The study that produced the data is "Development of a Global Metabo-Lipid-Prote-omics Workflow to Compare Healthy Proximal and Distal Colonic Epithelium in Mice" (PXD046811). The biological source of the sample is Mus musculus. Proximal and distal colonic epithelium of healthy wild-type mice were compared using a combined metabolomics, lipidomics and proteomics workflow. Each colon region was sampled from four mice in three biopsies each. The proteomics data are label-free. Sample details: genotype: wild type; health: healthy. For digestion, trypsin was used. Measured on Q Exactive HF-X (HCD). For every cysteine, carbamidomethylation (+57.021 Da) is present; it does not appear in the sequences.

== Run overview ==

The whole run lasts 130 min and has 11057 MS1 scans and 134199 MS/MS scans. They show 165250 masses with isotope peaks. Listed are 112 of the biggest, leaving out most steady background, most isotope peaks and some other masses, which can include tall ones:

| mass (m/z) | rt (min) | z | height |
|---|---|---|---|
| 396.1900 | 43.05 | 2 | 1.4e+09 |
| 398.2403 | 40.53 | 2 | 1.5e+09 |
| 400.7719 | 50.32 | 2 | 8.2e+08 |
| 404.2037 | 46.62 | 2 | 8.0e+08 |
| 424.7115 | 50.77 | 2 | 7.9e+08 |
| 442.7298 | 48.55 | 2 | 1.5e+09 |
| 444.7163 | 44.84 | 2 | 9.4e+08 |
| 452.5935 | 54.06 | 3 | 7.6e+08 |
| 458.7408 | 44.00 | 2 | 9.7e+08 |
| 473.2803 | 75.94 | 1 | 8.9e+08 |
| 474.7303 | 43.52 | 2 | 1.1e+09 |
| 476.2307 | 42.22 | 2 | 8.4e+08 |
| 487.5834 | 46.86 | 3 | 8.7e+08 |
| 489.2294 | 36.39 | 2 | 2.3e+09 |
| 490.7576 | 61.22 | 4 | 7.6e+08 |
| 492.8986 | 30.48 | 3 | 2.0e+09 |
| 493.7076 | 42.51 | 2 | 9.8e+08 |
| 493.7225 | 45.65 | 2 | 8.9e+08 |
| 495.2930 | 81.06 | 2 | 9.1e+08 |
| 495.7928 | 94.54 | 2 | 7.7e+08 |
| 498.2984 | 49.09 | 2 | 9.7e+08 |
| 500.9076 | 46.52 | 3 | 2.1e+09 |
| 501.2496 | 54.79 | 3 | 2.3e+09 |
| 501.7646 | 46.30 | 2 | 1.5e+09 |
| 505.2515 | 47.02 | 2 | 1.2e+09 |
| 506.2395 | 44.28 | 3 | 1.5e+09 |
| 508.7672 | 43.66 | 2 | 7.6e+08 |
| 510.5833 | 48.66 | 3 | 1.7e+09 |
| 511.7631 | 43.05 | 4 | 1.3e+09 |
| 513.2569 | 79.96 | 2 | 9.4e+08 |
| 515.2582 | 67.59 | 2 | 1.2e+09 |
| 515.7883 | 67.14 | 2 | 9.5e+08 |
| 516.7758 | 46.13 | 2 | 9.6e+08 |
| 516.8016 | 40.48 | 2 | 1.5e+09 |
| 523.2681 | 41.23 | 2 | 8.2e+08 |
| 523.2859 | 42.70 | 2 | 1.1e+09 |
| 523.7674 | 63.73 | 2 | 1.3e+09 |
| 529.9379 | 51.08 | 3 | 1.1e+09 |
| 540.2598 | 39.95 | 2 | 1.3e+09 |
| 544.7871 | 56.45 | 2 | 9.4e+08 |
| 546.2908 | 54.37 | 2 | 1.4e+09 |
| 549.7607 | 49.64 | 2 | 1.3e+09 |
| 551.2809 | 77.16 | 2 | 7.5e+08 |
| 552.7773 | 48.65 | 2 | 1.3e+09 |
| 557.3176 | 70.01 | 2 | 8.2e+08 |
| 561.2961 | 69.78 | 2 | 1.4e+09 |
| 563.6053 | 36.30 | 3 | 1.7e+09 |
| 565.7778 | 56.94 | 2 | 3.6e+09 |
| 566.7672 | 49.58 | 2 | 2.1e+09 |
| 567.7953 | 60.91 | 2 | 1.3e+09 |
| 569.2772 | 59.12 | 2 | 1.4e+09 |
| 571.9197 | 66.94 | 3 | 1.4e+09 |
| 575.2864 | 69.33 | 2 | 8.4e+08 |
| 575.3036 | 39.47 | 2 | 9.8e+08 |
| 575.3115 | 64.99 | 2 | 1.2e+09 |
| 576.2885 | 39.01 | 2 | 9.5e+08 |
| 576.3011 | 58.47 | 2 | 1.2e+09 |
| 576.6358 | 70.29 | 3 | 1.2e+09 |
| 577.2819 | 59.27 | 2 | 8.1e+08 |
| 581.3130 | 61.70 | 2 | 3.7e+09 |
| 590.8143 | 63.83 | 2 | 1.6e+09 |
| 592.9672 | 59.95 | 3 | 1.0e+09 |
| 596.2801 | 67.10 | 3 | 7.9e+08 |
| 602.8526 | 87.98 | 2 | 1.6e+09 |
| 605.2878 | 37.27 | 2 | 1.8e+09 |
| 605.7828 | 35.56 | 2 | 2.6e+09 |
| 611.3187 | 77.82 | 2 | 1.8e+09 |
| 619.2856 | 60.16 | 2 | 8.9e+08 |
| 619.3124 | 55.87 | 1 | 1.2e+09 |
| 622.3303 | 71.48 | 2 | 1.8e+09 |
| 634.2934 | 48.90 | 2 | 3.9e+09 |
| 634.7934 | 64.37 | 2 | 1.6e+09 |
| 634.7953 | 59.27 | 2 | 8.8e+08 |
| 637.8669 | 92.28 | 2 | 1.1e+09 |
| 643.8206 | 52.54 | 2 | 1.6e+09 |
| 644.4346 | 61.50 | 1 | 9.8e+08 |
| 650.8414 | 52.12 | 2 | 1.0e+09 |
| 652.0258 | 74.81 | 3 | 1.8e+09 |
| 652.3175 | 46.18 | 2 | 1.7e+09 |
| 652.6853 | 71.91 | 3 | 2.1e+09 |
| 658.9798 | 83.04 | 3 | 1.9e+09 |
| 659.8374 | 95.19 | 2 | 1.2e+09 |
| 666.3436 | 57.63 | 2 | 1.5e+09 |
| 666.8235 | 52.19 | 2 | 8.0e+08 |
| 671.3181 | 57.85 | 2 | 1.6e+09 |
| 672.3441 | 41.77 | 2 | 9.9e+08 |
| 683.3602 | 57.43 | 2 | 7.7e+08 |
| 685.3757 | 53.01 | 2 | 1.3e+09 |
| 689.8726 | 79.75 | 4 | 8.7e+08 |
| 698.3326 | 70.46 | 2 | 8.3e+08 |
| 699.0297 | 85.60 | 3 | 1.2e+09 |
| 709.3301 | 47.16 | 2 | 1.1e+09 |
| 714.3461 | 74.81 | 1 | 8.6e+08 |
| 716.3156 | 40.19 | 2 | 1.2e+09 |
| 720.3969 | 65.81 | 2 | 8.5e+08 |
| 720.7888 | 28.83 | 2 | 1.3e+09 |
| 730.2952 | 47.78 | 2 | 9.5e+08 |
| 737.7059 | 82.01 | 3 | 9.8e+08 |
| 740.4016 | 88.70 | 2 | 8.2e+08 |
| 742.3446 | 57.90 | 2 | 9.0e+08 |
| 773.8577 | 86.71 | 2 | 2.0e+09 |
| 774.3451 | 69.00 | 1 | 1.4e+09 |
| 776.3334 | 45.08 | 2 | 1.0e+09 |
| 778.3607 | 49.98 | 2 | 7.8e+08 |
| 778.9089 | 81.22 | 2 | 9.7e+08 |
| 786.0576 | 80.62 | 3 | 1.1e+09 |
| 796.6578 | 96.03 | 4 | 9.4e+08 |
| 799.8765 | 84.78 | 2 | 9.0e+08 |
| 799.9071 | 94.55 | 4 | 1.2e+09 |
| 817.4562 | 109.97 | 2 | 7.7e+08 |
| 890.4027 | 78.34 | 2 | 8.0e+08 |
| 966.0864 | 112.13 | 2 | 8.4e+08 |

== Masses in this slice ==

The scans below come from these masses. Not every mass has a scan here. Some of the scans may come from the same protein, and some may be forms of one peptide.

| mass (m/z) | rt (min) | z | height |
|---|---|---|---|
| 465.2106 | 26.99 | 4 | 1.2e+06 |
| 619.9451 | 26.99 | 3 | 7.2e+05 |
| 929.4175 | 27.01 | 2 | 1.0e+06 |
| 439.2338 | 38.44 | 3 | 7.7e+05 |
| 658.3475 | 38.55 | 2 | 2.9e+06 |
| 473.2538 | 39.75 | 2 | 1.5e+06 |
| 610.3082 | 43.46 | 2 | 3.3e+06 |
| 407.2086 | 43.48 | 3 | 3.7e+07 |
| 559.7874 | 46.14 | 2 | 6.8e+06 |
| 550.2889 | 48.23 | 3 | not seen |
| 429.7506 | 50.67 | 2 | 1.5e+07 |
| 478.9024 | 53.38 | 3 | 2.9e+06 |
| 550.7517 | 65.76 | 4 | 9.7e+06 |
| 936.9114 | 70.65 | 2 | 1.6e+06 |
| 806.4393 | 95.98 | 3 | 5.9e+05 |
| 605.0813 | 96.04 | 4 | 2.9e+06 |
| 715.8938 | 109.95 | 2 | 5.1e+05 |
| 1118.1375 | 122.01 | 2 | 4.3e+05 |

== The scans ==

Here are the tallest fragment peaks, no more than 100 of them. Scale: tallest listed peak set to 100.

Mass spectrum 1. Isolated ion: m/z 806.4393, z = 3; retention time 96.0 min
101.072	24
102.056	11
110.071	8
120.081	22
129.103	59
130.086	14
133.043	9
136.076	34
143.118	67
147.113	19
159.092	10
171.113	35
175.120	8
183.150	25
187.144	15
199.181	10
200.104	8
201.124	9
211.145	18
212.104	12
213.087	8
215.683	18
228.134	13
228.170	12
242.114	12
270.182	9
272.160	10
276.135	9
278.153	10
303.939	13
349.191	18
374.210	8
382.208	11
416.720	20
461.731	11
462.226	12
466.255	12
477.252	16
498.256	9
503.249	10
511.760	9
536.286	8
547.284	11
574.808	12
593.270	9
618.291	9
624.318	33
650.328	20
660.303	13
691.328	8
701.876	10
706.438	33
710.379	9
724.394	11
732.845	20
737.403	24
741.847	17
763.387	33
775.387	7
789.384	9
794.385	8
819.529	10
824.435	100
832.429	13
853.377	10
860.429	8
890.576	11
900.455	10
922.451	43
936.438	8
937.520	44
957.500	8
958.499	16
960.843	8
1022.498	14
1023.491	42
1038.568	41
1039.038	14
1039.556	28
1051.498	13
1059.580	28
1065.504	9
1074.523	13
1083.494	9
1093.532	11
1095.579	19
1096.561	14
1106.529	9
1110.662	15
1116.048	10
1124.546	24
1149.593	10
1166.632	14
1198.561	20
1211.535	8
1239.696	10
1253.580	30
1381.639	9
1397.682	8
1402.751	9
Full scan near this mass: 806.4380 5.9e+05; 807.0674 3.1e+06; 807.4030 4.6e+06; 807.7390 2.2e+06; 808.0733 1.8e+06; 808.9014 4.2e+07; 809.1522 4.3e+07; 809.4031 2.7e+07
Possible peptides:
* VKLYDIEQQQITDALENIRK [0.90]
Assigned peaks: 101.072 is imm Q | 102.056 is imm E | 129.103 is y1-H2O | 130.086 is y1-NH3 | 136.076 is imm Y | 147.113 is y1 | 211.145 is b2-NH3 | 228.170 is b2 | 957.500 is y16^2 | 1039.038 is y17^2 | 1059.580 is y9 | 1095.579 is y18^2

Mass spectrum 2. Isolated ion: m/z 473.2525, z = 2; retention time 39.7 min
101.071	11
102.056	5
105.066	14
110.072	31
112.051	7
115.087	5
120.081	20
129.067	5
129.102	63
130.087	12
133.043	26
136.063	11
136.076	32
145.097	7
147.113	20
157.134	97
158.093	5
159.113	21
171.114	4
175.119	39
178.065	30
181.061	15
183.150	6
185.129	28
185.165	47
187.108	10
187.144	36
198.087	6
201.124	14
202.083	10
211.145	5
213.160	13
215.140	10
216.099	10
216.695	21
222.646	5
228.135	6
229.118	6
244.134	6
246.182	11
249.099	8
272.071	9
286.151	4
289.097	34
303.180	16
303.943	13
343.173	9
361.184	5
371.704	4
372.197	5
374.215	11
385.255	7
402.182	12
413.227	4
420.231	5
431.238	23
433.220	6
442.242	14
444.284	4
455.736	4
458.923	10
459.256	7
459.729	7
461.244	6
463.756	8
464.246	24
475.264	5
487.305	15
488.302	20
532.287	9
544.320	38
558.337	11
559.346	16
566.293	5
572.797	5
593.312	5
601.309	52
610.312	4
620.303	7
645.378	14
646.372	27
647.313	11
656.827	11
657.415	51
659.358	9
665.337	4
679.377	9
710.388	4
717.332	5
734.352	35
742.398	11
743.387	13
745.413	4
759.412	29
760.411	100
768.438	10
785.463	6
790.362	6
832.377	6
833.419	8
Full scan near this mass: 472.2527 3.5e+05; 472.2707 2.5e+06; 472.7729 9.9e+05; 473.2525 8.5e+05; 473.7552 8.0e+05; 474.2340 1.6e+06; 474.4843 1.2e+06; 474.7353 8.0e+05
Possible peptides:
* CQLLQQR [0.99]
Assigned peaks: 101.071 is imm Q | 133.043 is a1 | 158.093 is y1-NH3 | 175.119 is y1 | 272.071 is b2-NH3 | 286.151 is y2-NH3 | 289.097 is b2 | 303.180 is y2 | 402.182 is b3 | 413.227 is y3-H2O | 431.238 is y3 | 464.246 is precursor-H2O^2 | 544.320 is y4 | 768.438 is y6-NH3 | 785.463 is y6

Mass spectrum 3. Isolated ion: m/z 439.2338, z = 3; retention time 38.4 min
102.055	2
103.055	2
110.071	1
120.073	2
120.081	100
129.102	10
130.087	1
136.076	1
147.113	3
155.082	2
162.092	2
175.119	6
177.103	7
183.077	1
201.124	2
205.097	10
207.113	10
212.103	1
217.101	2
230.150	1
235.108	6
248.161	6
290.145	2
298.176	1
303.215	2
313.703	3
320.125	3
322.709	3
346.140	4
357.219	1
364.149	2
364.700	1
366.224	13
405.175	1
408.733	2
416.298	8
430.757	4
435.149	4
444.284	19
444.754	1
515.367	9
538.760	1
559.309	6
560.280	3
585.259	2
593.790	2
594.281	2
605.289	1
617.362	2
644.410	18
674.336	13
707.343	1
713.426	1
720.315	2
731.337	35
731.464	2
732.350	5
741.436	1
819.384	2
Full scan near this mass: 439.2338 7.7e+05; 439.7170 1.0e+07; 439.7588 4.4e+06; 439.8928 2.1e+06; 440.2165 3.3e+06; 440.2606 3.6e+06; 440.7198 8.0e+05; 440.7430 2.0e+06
Possible peptides:
* EADLAAQAEAAKK [0.90]
Assigned peaks: 102.055 is a1 | 129.102 is y1-H2O | 130.087 is y1-NH3 | 147.113 is y1 | 183.077 is b2-H2O | 364.700 is y7-NH3^2 | 408.733 is y8^2 | 617.362 is y6
Probably co-isolated: FGDDPVTK [z=2] - 205.097 is b2 | 248.161 is y2 | 320.125 is b3 | 435.149 is b4 | 444.284 is y4 | 559.309 is y5 | 674.336 is y6

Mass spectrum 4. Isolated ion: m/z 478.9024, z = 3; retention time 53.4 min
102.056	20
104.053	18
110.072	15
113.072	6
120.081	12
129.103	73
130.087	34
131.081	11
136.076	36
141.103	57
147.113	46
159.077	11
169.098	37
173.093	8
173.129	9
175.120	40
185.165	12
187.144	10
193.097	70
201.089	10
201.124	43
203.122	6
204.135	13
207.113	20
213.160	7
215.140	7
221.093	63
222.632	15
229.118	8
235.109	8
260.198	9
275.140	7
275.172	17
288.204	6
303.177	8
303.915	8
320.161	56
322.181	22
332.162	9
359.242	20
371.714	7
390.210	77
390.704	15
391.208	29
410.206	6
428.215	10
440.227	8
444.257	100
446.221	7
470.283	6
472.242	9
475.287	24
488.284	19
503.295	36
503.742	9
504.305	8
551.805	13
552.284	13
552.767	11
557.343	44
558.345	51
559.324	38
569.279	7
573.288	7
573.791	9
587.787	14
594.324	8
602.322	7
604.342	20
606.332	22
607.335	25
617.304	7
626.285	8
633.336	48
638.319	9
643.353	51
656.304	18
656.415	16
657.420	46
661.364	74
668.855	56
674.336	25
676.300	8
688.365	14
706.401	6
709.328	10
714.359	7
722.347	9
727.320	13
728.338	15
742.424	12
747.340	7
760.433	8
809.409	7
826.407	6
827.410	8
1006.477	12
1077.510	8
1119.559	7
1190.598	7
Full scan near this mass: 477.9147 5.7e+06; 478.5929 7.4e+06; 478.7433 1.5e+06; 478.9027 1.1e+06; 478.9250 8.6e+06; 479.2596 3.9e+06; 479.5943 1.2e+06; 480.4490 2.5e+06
Possible peptides:
* SEKEMAAEAEALR [0.90]
Assigned peaks: 102.056 is imm E | 104.053 is imm M | 173.093 is b3^2 | 175.120 is y1 | 288.204 is y2 | 359.242 is y3 | 472.242 is y9-H2O^2 | 488.284 is y4 | 559.324 is y5 | 674.336 is y12^2 | 676.300 is b6 | 688.365 is y6 | 747.340 is b7
Probably co-isolated: RPGEEGTVMSLAGK [z=3] - 147.113 is y1 | 204.135 is y2 | 275.172 is y3 | 440.227 is b4 | 475.287 is y5 | 606.332 is y6 | 826.407 is b8

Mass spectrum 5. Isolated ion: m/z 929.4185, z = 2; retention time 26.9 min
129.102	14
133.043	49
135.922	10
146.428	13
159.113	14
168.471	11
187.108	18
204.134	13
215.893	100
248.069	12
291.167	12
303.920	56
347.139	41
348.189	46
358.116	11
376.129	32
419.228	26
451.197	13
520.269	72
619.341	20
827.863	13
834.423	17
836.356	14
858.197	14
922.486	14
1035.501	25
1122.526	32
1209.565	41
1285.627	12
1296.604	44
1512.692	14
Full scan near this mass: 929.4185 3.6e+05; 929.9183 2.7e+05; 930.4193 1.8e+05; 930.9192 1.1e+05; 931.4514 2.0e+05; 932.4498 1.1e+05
Possible peptides:
* SVCSQSSSNSSQVTAGSGK [0.99]
Assigned peaks: 129.102 is y1-H2O | 133.043 is imm C(cam) | 159.113 is a2 | 187.108 is b2 | 204.134 is y2 | 248.069 is internal CS | 291.167 is y3 | 347.139 is b3 | 348.189 is y4 | 358.116 is internal CSQ-H2O | 376.129 is internal CSQ | 419.228 is y5 | 520.269 is y6 | 619.341 is y7 | 827.863 is y17-NH3^2 | 834.423 is y9 | 836.356 is y17^2 | 1035.501 is y11 | 1122.526 is y12 | 1209.565 is y13 | 1296.604 is y14

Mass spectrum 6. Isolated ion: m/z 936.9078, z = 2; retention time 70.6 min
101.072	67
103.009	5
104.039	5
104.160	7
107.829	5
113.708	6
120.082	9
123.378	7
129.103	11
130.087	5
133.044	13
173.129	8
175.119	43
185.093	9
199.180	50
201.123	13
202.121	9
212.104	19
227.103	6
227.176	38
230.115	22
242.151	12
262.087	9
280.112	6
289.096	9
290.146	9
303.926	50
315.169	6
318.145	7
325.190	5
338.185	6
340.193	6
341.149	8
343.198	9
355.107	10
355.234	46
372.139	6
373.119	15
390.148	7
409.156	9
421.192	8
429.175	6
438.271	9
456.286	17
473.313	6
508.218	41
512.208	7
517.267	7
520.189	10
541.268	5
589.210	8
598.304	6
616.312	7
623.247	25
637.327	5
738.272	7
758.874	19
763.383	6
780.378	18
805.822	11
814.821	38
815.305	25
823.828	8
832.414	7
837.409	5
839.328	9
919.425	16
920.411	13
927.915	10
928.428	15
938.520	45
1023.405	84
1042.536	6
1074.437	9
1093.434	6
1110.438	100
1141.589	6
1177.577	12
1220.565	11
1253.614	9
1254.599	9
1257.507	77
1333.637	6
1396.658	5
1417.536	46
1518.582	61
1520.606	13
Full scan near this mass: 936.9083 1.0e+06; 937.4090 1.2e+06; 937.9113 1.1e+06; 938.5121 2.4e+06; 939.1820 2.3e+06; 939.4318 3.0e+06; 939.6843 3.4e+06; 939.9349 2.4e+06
Possible peptides:
* LLQTCFSSPTDDSMDR [0.99]
Assigned peaks: 101.072 is imm Q | 120.082 is imm F | 133.044 is imm C(cam) | 175.119 is y1 | 185.093 is internal SP | 199.180 is a2 | 202.121 is internal QT-CO | 212.104 is internal QT-H2O | 227.176 is b2 | 230.115 is internal QT | 242.151 is internal LQ | 262.087 is internal TC | 290.146 is y2 | 325.190 is internal LQT-H2O | 343.198 is internal LQT | 355.234 is b3 | 409.156 is internal TCF | 421.192 is y3 | 438.271 is b4-H2O | 456.286 is b4 | 508.218 is y4 | 512.208 is y9^2 | 598.304 is b5-H2O | 616.312 is b5 | 623.247 is y5 | 738.272 is y6 | 763.383 is b6 | 814.821 is y14-H2O^2 | 815.305 is y14-NH3^2 | 823.828 is y14^2 | 832.414 is b7-H2O | 839.328 is y7 | 919.425 is b8-H2O | 920.411 is b8-NH3 | 927.915 is precursor-H2O^2 | 1023.405 is y9 | 1110.438 is y10 | 1257.507 is y11 | 1417.536 is y12 | 1518.582 is y13

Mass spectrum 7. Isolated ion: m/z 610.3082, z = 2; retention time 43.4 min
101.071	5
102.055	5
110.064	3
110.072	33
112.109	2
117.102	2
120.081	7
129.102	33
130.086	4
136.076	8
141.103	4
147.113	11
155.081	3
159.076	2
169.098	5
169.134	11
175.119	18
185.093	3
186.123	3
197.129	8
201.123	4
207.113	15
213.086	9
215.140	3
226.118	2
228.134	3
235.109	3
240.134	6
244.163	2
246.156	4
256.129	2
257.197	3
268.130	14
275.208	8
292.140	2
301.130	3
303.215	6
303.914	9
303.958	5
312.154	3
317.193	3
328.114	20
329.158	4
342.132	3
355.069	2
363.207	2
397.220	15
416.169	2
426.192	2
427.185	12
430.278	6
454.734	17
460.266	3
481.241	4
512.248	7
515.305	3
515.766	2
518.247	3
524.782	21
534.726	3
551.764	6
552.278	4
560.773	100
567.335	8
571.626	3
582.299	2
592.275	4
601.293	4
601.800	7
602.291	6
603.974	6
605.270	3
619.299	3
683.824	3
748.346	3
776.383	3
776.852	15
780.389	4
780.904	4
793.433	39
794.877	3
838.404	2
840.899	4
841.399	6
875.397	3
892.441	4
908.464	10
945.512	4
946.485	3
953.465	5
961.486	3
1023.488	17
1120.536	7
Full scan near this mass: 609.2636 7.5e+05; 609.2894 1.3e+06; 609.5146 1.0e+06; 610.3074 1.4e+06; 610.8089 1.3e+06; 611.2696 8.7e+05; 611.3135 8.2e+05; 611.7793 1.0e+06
Possible peptides:
* VPDDPEHLAAR [0.99]
Assigned peaks: 102.055 is imm E | 110.072 is imm H | 169.134 is a2 | 175.119 is y1 | 185.093 is internal PD-CO | 197.129 is b2 | 213.086 is internal PD | 246.156 is y2 | 312.154 is b3 | 317.193 is y3 | 328.114 is internal PDD | 342.132 is internal DPE | 397.220 is y7^2 | 427.185 is b4 | 430.278 is y4 | 454.734 is y8^2 | 512.248 is y9^2 | 551.764 is y10-H2O^2 | 560.773 is y10^2 | 567.335 is y5 | 601.800 is precursor-NH3^2 | 793.433 is y7 | 908.464 is y8 | 1023.488 is y9 | 1120.536 is y10

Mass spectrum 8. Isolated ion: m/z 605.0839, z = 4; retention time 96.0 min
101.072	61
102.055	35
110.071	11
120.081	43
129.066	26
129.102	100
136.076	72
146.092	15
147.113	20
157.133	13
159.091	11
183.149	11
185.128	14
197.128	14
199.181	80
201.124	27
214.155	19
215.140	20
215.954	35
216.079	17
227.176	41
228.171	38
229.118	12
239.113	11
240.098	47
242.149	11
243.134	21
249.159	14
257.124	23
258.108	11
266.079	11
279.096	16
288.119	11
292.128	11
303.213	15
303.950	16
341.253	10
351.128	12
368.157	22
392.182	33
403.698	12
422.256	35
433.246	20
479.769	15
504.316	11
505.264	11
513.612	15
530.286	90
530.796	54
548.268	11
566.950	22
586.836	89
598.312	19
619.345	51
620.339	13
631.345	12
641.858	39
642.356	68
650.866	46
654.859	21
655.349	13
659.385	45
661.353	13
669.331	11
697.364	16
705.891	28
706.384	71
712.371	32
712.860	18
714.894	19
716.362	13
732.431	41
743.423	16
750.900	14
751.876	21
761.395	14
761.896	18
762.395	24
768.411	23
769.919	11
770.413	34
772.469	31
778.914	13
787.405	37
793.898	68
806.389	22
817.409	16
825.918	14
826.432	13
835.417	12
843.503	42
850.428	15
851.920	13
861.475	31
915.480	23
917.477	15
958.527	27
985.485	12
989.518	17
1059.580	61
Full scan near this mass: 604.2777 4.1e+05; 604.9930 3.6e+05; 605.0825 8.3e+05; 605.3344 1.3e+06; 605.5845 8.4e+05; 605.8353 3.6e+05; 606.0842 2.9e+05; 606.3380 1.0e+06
Same neutral mass as scan 1, at another charge and at about the same time. Shared peaks include scan 1's b2, y1 and y9.
Possible peptides:
* VKLYDIEQQQITDALENIRK [0.99]
Assigned peaks: 101.072 is imm Q | 102.055 is imm E | 129.102 is y1-H2O | 136.076 is imm Y | 147.113 is y1 | 157.133 is internal AL-CO | 185.128 is internal AL | 197.128 is internal IT-H2O | 201.124 is internal DI-CO | 214.155 is internal QI-CO | 215.140 is internal IT | 228.171 is b2 | 229.118 is internal DI | 240.098 is internal EQ-H2O | 242.149 is internal QI | 243.134 is internal IE | 257.124 is internal QQ | 258.108 is internal EQ | 279.096 is internal YD | 288.119 is internal TDA | 303.213 is y2 | 341.253 is b3 | 392.182 is internal LYD | 422.256 is y7^2 | 479.769 is y8^2 | 504.316 is b4 | 505.264 is internal LYDI | 530.286 is y9^2 | 586.836 is y10^2 | 619.345 is b5 | 641.858 is y11-H2O^2 | 642.356 is y5-NH3 | 650.866 is y11^2 | 659.385 is y5 | 705.891 is y12-H2O^2 | 706.384 is y12-NH3^2 | 714.894 is y12^2 | 732.431 is b6 | 769.919 is y13-H2O^2 | 770.413 is y13-NH3^2 | 772.469 is y6 | 778.914 is y13^2 | 843.503 is y7 | 861.475 is b7 | 958.527 is y8 | 989.518 is b8 | 1059.580 is y9

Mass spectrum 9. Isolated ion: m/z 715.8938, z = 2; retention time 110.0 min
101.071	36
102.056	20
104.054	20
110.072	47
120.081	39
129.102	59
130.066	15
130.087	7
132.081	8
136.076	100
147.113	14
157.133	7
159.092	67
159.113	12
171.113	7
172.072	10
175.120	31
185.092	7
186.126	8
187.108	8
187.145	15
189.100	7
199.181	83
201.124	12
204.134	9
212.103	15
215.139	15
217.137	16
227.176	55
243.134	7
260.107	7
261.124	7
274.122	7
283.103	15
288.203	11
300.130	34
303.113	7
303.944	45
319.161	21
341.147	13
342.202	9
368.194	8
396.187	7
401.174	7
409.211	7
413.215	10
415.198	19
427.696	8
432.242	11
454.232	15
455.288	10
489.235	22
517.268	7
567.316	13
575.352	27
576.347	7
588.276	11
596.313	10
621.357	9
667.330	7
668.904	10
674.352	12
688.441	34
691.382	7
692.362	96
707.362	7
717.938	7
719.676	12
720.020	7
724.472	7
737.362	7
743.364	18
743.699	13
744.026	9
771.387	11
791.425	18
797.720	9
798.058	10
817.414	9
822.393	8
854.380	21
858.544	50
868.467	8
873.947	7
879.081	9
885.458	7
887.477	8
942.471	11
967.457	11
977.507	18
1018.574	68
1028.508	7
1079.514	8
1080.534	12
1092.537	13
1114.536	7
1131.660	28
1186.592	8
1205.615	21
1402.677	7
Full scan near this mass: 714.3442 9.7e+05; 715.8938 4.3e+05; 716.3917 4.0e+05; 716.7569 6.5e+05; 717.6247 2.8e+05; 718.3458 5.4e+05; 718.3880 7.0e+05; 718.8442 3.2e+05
Possible peptides:
* GNQLCGLISSIIR [0.99]
Assigned peaks: 101.071 is imm Q | 172.072 is b2 | 175.120 is y1 | 283.103 is b3-NH3 | 288.203 is y2 | 300.130 is b3 | 396.187 is b4-NH3 | 413.215 is b4 | 575.352 is y5 | 621.357 is y11-H2O^2 | 688.441 is y6 | 858.544 is y8 | 1018.574 is y9 | 1131.660 is y10

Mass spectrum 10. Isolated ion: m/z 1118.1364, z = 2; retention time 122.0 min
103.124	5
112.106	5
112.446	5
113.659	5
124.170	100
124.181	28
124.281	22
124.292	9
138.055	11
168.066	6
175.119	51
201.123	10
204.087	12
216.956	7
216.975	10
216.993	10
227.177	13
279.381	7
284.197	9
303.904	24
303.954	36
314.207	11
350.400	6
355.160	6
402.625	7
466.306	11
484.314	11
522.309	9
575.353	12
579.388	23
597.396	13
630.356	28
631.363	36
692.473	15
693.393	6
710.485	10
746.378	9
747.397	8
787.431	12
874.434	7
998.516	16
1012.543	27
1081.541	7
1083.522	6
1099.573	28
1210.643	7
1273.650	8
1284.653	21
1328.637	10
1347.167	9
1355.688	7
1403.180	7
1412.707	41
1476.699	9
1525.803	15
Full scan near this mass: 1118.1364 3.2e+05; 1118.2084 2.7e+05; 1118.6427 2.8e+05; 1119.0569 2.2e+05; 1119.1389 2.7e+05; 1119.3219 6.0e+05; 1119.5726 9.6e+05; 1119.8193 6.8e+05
Possible peptides:
* SILLGLLLGAGQSPQPDSSLIR [0.99]
Assigned peaks: 175.119 is y1 | 201.123 is b2 | 284.197 is internal LLG | 314.207 is b3 | 466.306 is b5-H2O | 484.314 is b5 | 575.353 is y5 | 579.388 is b6-H2O | 597.396 is b6 | 692.473 is b7-H2O | 710.485 is b7 | 787.431 is y7 | 1012.543 is y9 | 1099.573 is y10 | 1284.653 is y12 | 1355.688 is y13 | 1412.707 is y14 | 1525.803 is y15

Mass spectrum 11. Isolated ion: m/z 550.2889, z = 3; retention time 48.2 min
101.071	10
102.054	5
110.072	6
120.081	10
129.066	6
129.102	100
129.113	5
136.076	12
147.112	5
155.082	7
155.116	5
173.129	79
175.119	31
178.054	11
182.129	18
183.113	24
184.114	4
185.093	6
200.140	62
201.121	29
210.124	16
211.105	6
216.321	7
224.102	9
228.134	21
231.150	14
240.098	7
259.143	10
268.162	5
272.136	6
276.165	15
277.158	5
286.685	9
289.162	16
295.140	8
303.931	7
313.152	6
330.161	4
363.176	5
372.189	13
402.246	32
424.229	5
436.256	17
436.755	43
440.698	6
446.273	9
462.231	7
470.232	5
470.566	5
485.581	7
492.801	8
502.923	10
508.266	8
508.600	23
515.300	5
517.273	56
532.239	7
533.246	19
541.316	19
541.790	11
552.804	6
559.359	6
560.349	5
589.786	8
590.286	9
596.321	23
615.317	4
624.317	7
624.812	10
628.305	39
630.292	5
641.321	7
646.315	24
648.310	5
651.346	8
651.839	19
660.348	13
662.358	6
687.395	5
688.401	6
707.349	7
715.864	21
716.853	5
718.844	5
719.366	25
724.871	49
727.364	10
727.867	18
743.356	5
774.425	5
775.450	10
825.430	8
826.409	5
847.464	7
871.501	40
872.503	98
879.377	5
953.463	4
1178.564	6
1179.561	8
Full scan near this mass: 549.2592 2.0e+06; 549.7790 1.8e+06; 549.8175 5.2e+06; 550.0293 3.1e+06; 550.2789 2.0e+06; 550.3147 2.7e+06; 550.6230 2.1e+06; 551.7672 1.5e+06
Possible peptides:
* SLEQSGSLKGSLSAER [0.99]
Assigned peaks: 101.071 is imm Q | 102.054 is imm E | 129.113 is imm R | 173.129 is a2 | 175.119 is y1 | 183.113 is b2-H2O | 201.121 is b2 | 330.161 is b3 | 462.231 is y4 | 552.804 is y11^2 | 596.321 is y12^2 | 651.346 is y13-H2O^2 | 651.839 is y13-NH3^2 | 660.348 is y13^2 | 715.864 is y14-H2O^2 | 719.366 is y7 | 724.871 is y14^2 | 847.464 is y8

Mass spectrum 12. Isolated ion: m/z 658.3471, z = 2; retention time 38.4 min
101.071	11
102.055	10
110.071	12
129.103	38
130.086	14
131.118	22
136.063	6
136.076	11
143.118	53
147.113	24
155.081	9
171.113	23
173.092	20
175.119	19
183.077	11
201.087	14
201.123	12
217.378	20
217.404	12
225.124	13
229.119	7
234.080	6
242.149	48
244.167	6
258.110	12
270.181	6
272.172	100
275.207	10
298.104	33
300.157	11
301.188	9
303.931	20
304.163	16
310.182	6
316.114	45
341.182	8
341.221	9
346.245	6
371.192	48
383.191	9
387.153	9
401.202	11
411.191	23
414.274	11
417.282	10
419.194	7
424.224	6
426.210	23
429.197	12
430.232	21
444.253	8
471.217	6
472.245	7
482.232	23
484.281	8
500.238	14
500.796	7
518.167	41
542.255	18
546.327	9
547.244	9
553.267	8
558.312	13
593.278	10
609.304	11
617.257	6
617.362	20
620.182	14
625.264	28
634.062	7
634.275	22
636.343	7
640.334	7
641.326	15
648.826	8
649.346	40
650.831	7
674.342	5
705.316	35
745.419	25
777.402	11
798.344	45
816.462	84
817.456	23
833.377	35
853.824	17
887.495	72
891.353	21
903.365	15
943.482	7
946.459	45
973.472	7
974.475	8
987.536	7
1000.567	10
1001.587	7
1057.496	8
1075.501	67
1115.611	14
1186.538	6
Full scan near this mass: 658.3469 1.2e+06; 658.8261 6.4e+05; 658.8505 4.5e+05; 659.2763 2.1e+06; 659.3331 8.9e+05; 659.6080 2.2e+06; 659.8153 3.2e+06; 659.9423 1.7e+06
Possible peptides:
* EADLAAQAEAAKK [0.99]
Assigned peaks: 101.071 is imm Q | 102.055 is a1 | 129.103 is y1-H2O | 130.086 is y1-NH3 | 147.113 is y1 | 173.092 is a2 | 183.077 is b2-H2O | 201.087 is b2 | 275.207 is y2 | 298.104 is b3-H2O | 300.157 is internal ADL | 316.114 is b3 | 346.245 is y3 | 401.202 is a4 | 411.191 is b4-H2O | 417.282 is y4 | 429.197 is b4 | 444.253 is y9^2 | 482.232 is b5-H2O | 500.238 is b5 | 500.796 is y10^2 | 546.327 is y5 | 553.267 is b6-H2O | 558.312 is y11^2 | 617.362 is y6 | 649.346 is precursor-H2O^2 | 745.419 is y7 | 816.462 is y8 | 887.495 is y9 | 1000.567 is y10 | 1115.611 is y11
Probably co-isolated: IQELQASQDER [z=2] - 175.119 is y1 | 242.149 is b2 | 304.163 is y2 | 371.192 is b3 | 484.281 is b4 | 547.244 is y4 | 634.275 is y5 | 705.316 is y6 | 833.377 is y7 | 946.459 is y8 | 1075.501 is y9

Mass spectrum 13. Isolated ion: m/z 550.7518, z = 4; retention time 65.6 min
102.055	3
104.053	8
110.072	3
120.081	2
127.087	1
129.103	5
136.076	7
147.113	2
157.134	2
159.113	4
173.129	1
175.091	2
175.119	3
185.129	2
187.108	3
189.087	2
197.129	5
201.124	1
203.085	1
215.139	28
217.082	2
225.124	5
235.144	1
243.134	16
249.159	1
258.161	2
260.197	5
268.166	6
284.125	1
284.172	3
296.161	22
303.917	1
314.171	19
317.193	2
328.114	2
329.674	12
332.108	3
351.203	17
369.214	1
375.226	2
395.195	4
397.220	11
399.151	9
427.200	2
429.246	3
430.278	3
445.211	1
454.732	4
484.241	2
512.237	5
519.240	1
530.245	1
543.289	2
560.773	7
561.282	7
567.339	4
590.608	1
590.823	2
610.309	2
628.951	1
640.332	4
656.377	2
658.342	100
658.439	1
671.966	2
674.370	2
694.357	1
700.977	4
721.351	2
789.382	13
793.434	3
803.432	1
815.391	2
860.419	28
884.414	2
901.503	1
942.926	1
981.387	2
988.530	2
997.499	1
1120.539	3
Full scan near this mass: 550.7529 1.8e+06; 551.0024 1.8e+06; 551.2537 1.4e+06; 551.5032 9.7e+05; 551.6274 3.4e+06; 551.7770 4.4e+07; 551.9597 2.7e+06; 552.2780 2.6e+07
Against scan 7, this peptide measures about 980.38 Da heavier. Shared peaks include scan 7's y3, y4, y5, y7, y7^2, y8^2, y10 and y10^2.
Possible peptides:
* VSEDMCMKVPDDPEHLAAR [0.99]
Assigned peaks: 102.055 is imm E | 104.053 is imm M | 110.072 is imm H | 159.113 is a2 | 175.119 is y1 | 187.108 is b2 | 284.172 is y5^2 | 317.193 is y3 | 397.220 is y7^2 | 430.278 is y4 | 454.732 is y8^2 | 560.773 is y10^2 | 567.339 is y5 | 590.608 is y15^3 | 610.309 is y11^2 | 628.951 is y16^3 | 671.966 is y17^3 | 700.977 is y18^3 | 793.434 is y7 | 942.926 is y16^2 | 981.387 is b8 | 1120.539 is y10
Probably co-isolated: SAGKYDVYLINPQGK [z=3] - 147.113 is y1 | 429.246 is y4 | 543.289 is y5 | 656.377 is y6 | 721.351 is b7 | 884.414 is b8 | 997.499 is b9

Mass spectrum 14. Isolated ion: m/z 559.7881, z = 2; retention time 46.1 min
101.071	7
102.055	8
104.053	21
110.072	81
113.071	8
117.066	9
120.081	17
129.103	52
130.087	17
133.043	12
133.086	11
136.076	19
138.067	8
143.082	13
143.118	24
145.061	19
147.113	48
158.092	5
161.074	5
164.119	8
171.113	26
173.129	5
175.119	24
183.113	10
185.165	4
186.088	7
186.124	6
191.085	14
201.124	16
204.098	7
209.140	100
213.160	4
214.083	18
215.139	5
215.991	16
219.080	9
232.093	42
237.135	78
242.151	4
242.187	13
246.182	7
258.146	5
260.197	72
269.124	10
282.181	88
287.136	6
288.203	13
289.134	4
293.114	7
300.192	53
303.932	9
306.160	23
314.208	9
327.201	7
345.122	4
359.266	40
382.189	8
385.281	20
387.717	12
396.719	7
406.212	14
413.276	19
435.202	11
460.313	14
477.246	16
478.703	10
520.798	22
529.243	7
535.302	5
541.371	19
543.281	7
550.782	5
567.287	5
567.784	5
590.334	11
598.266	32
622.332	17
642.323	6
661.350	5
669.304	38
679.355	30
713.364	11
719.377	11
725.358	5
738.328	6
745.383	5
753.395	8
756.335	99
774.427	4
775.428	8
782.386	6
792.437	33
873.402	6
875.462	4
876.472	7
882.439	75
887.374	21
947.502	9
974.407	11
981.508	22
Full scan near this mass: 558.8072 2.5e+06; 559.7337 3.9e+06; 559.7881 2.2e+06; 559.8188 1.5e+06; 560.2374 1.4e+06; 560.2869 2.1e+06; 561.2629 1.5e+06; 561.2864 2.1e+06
Possible peptides:
* HVYEIACVK [0.99]
Assigned peaks: 102.055 is imm E | 110.072 is imm H | 129.103 is y1-H2O | 130.087 is y1-NH3 | 133.043 is imm C(cam) | 136.076 is imm Y | 147.113 is y1 | 209.140 is a2 | 237.135 is b2 | 246.182 is y2 | 382.189 is b3-H2O | 406.212 is y3 | 477.246 is y4 | 529.243 is b4 | 550.782 is precursor-H2O^2 | 590.334 is y5 | 642.323 is b5 | 713.364 is b6 | 719.377 is y6 | 873.402 is b7 | 882.439 is y7 | 981.508 is y8

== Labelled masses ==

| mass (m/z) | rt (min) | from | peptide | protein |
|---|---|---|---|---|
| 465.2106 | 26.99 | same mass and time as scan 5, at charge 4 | SVCSQSSSNSSQVTAGSGK | Cdkn2aip |
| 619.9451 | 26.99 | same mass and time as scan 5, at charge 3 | SVCSQSSSNSSQVTAGSGK | Cdkn2aip |
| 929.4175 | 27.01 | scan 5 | SVCSQSSSNSSQVTAGSGK | Cdkn2aip |
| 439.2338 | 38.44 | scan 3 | EADLAAQAEAAKK | Mrpl11 |
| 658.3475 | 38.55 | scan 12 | EADLAAQAEAAKK | Mrpl11 |
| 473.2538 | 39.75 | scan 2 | CQLLQQR | Hspbp1 |
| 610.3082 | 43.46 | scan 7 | VPDDPEHLAAR | Cryl1 |
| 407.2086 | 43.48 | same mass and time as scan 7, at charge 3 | VPDDPEHLAAR | Cryl1 |
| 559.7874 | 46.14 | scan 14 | HVYEIACVK | Mrpl11 |
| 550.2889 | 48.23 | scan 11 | SLEQSGSLKGSLSAER | Cryl1 |
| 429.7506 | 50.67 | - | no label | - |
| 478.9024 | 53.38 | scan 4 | SEKEMAAEAEALR | Fhit |
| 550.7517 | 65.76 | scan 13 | VSEDMCMKVPDDPEHLAAR | Cryl1 |
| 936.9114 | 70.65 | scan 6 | LLQTCFSSPTDDSMDR | Hspbp1 |
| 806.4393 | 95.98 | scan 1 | VKLYDIEQQQITDALENIRK | Cryl1 |
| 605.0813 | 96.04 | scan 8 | VKLYDIEQQQITDALENIRK | Cryl1 |
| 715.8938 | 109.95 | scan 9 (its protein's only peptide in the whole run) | GNQLCGLISSIIR | Gle1 (rests on one peptide) |
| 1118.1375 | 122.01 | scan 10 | SILLGLLLGAGQSPQPDSSLIR | Ppox |

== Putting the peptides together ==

- Scans 1, 7, 8, 11 and 13: 4 peptides of Lambda-crystallin homolog (Cryl1, Q99KP3). These scans cover residues 32-51, 55-70 and 280-298 of its 319 residues.
- Scans 2 and 6: 2 peptides of Hsp70-binding protein 1 (Hspbp1, Q99P31). These scans cover residues 323-329 and 342-357 of its 357 residues.
- Scans 3, 12 and 14: 2 peptides of Large ribosomal subunit protein uL11m (Mrpl11, Q9CQF0). These scans cover residues 116-124 and 180-192 of its 192 residues.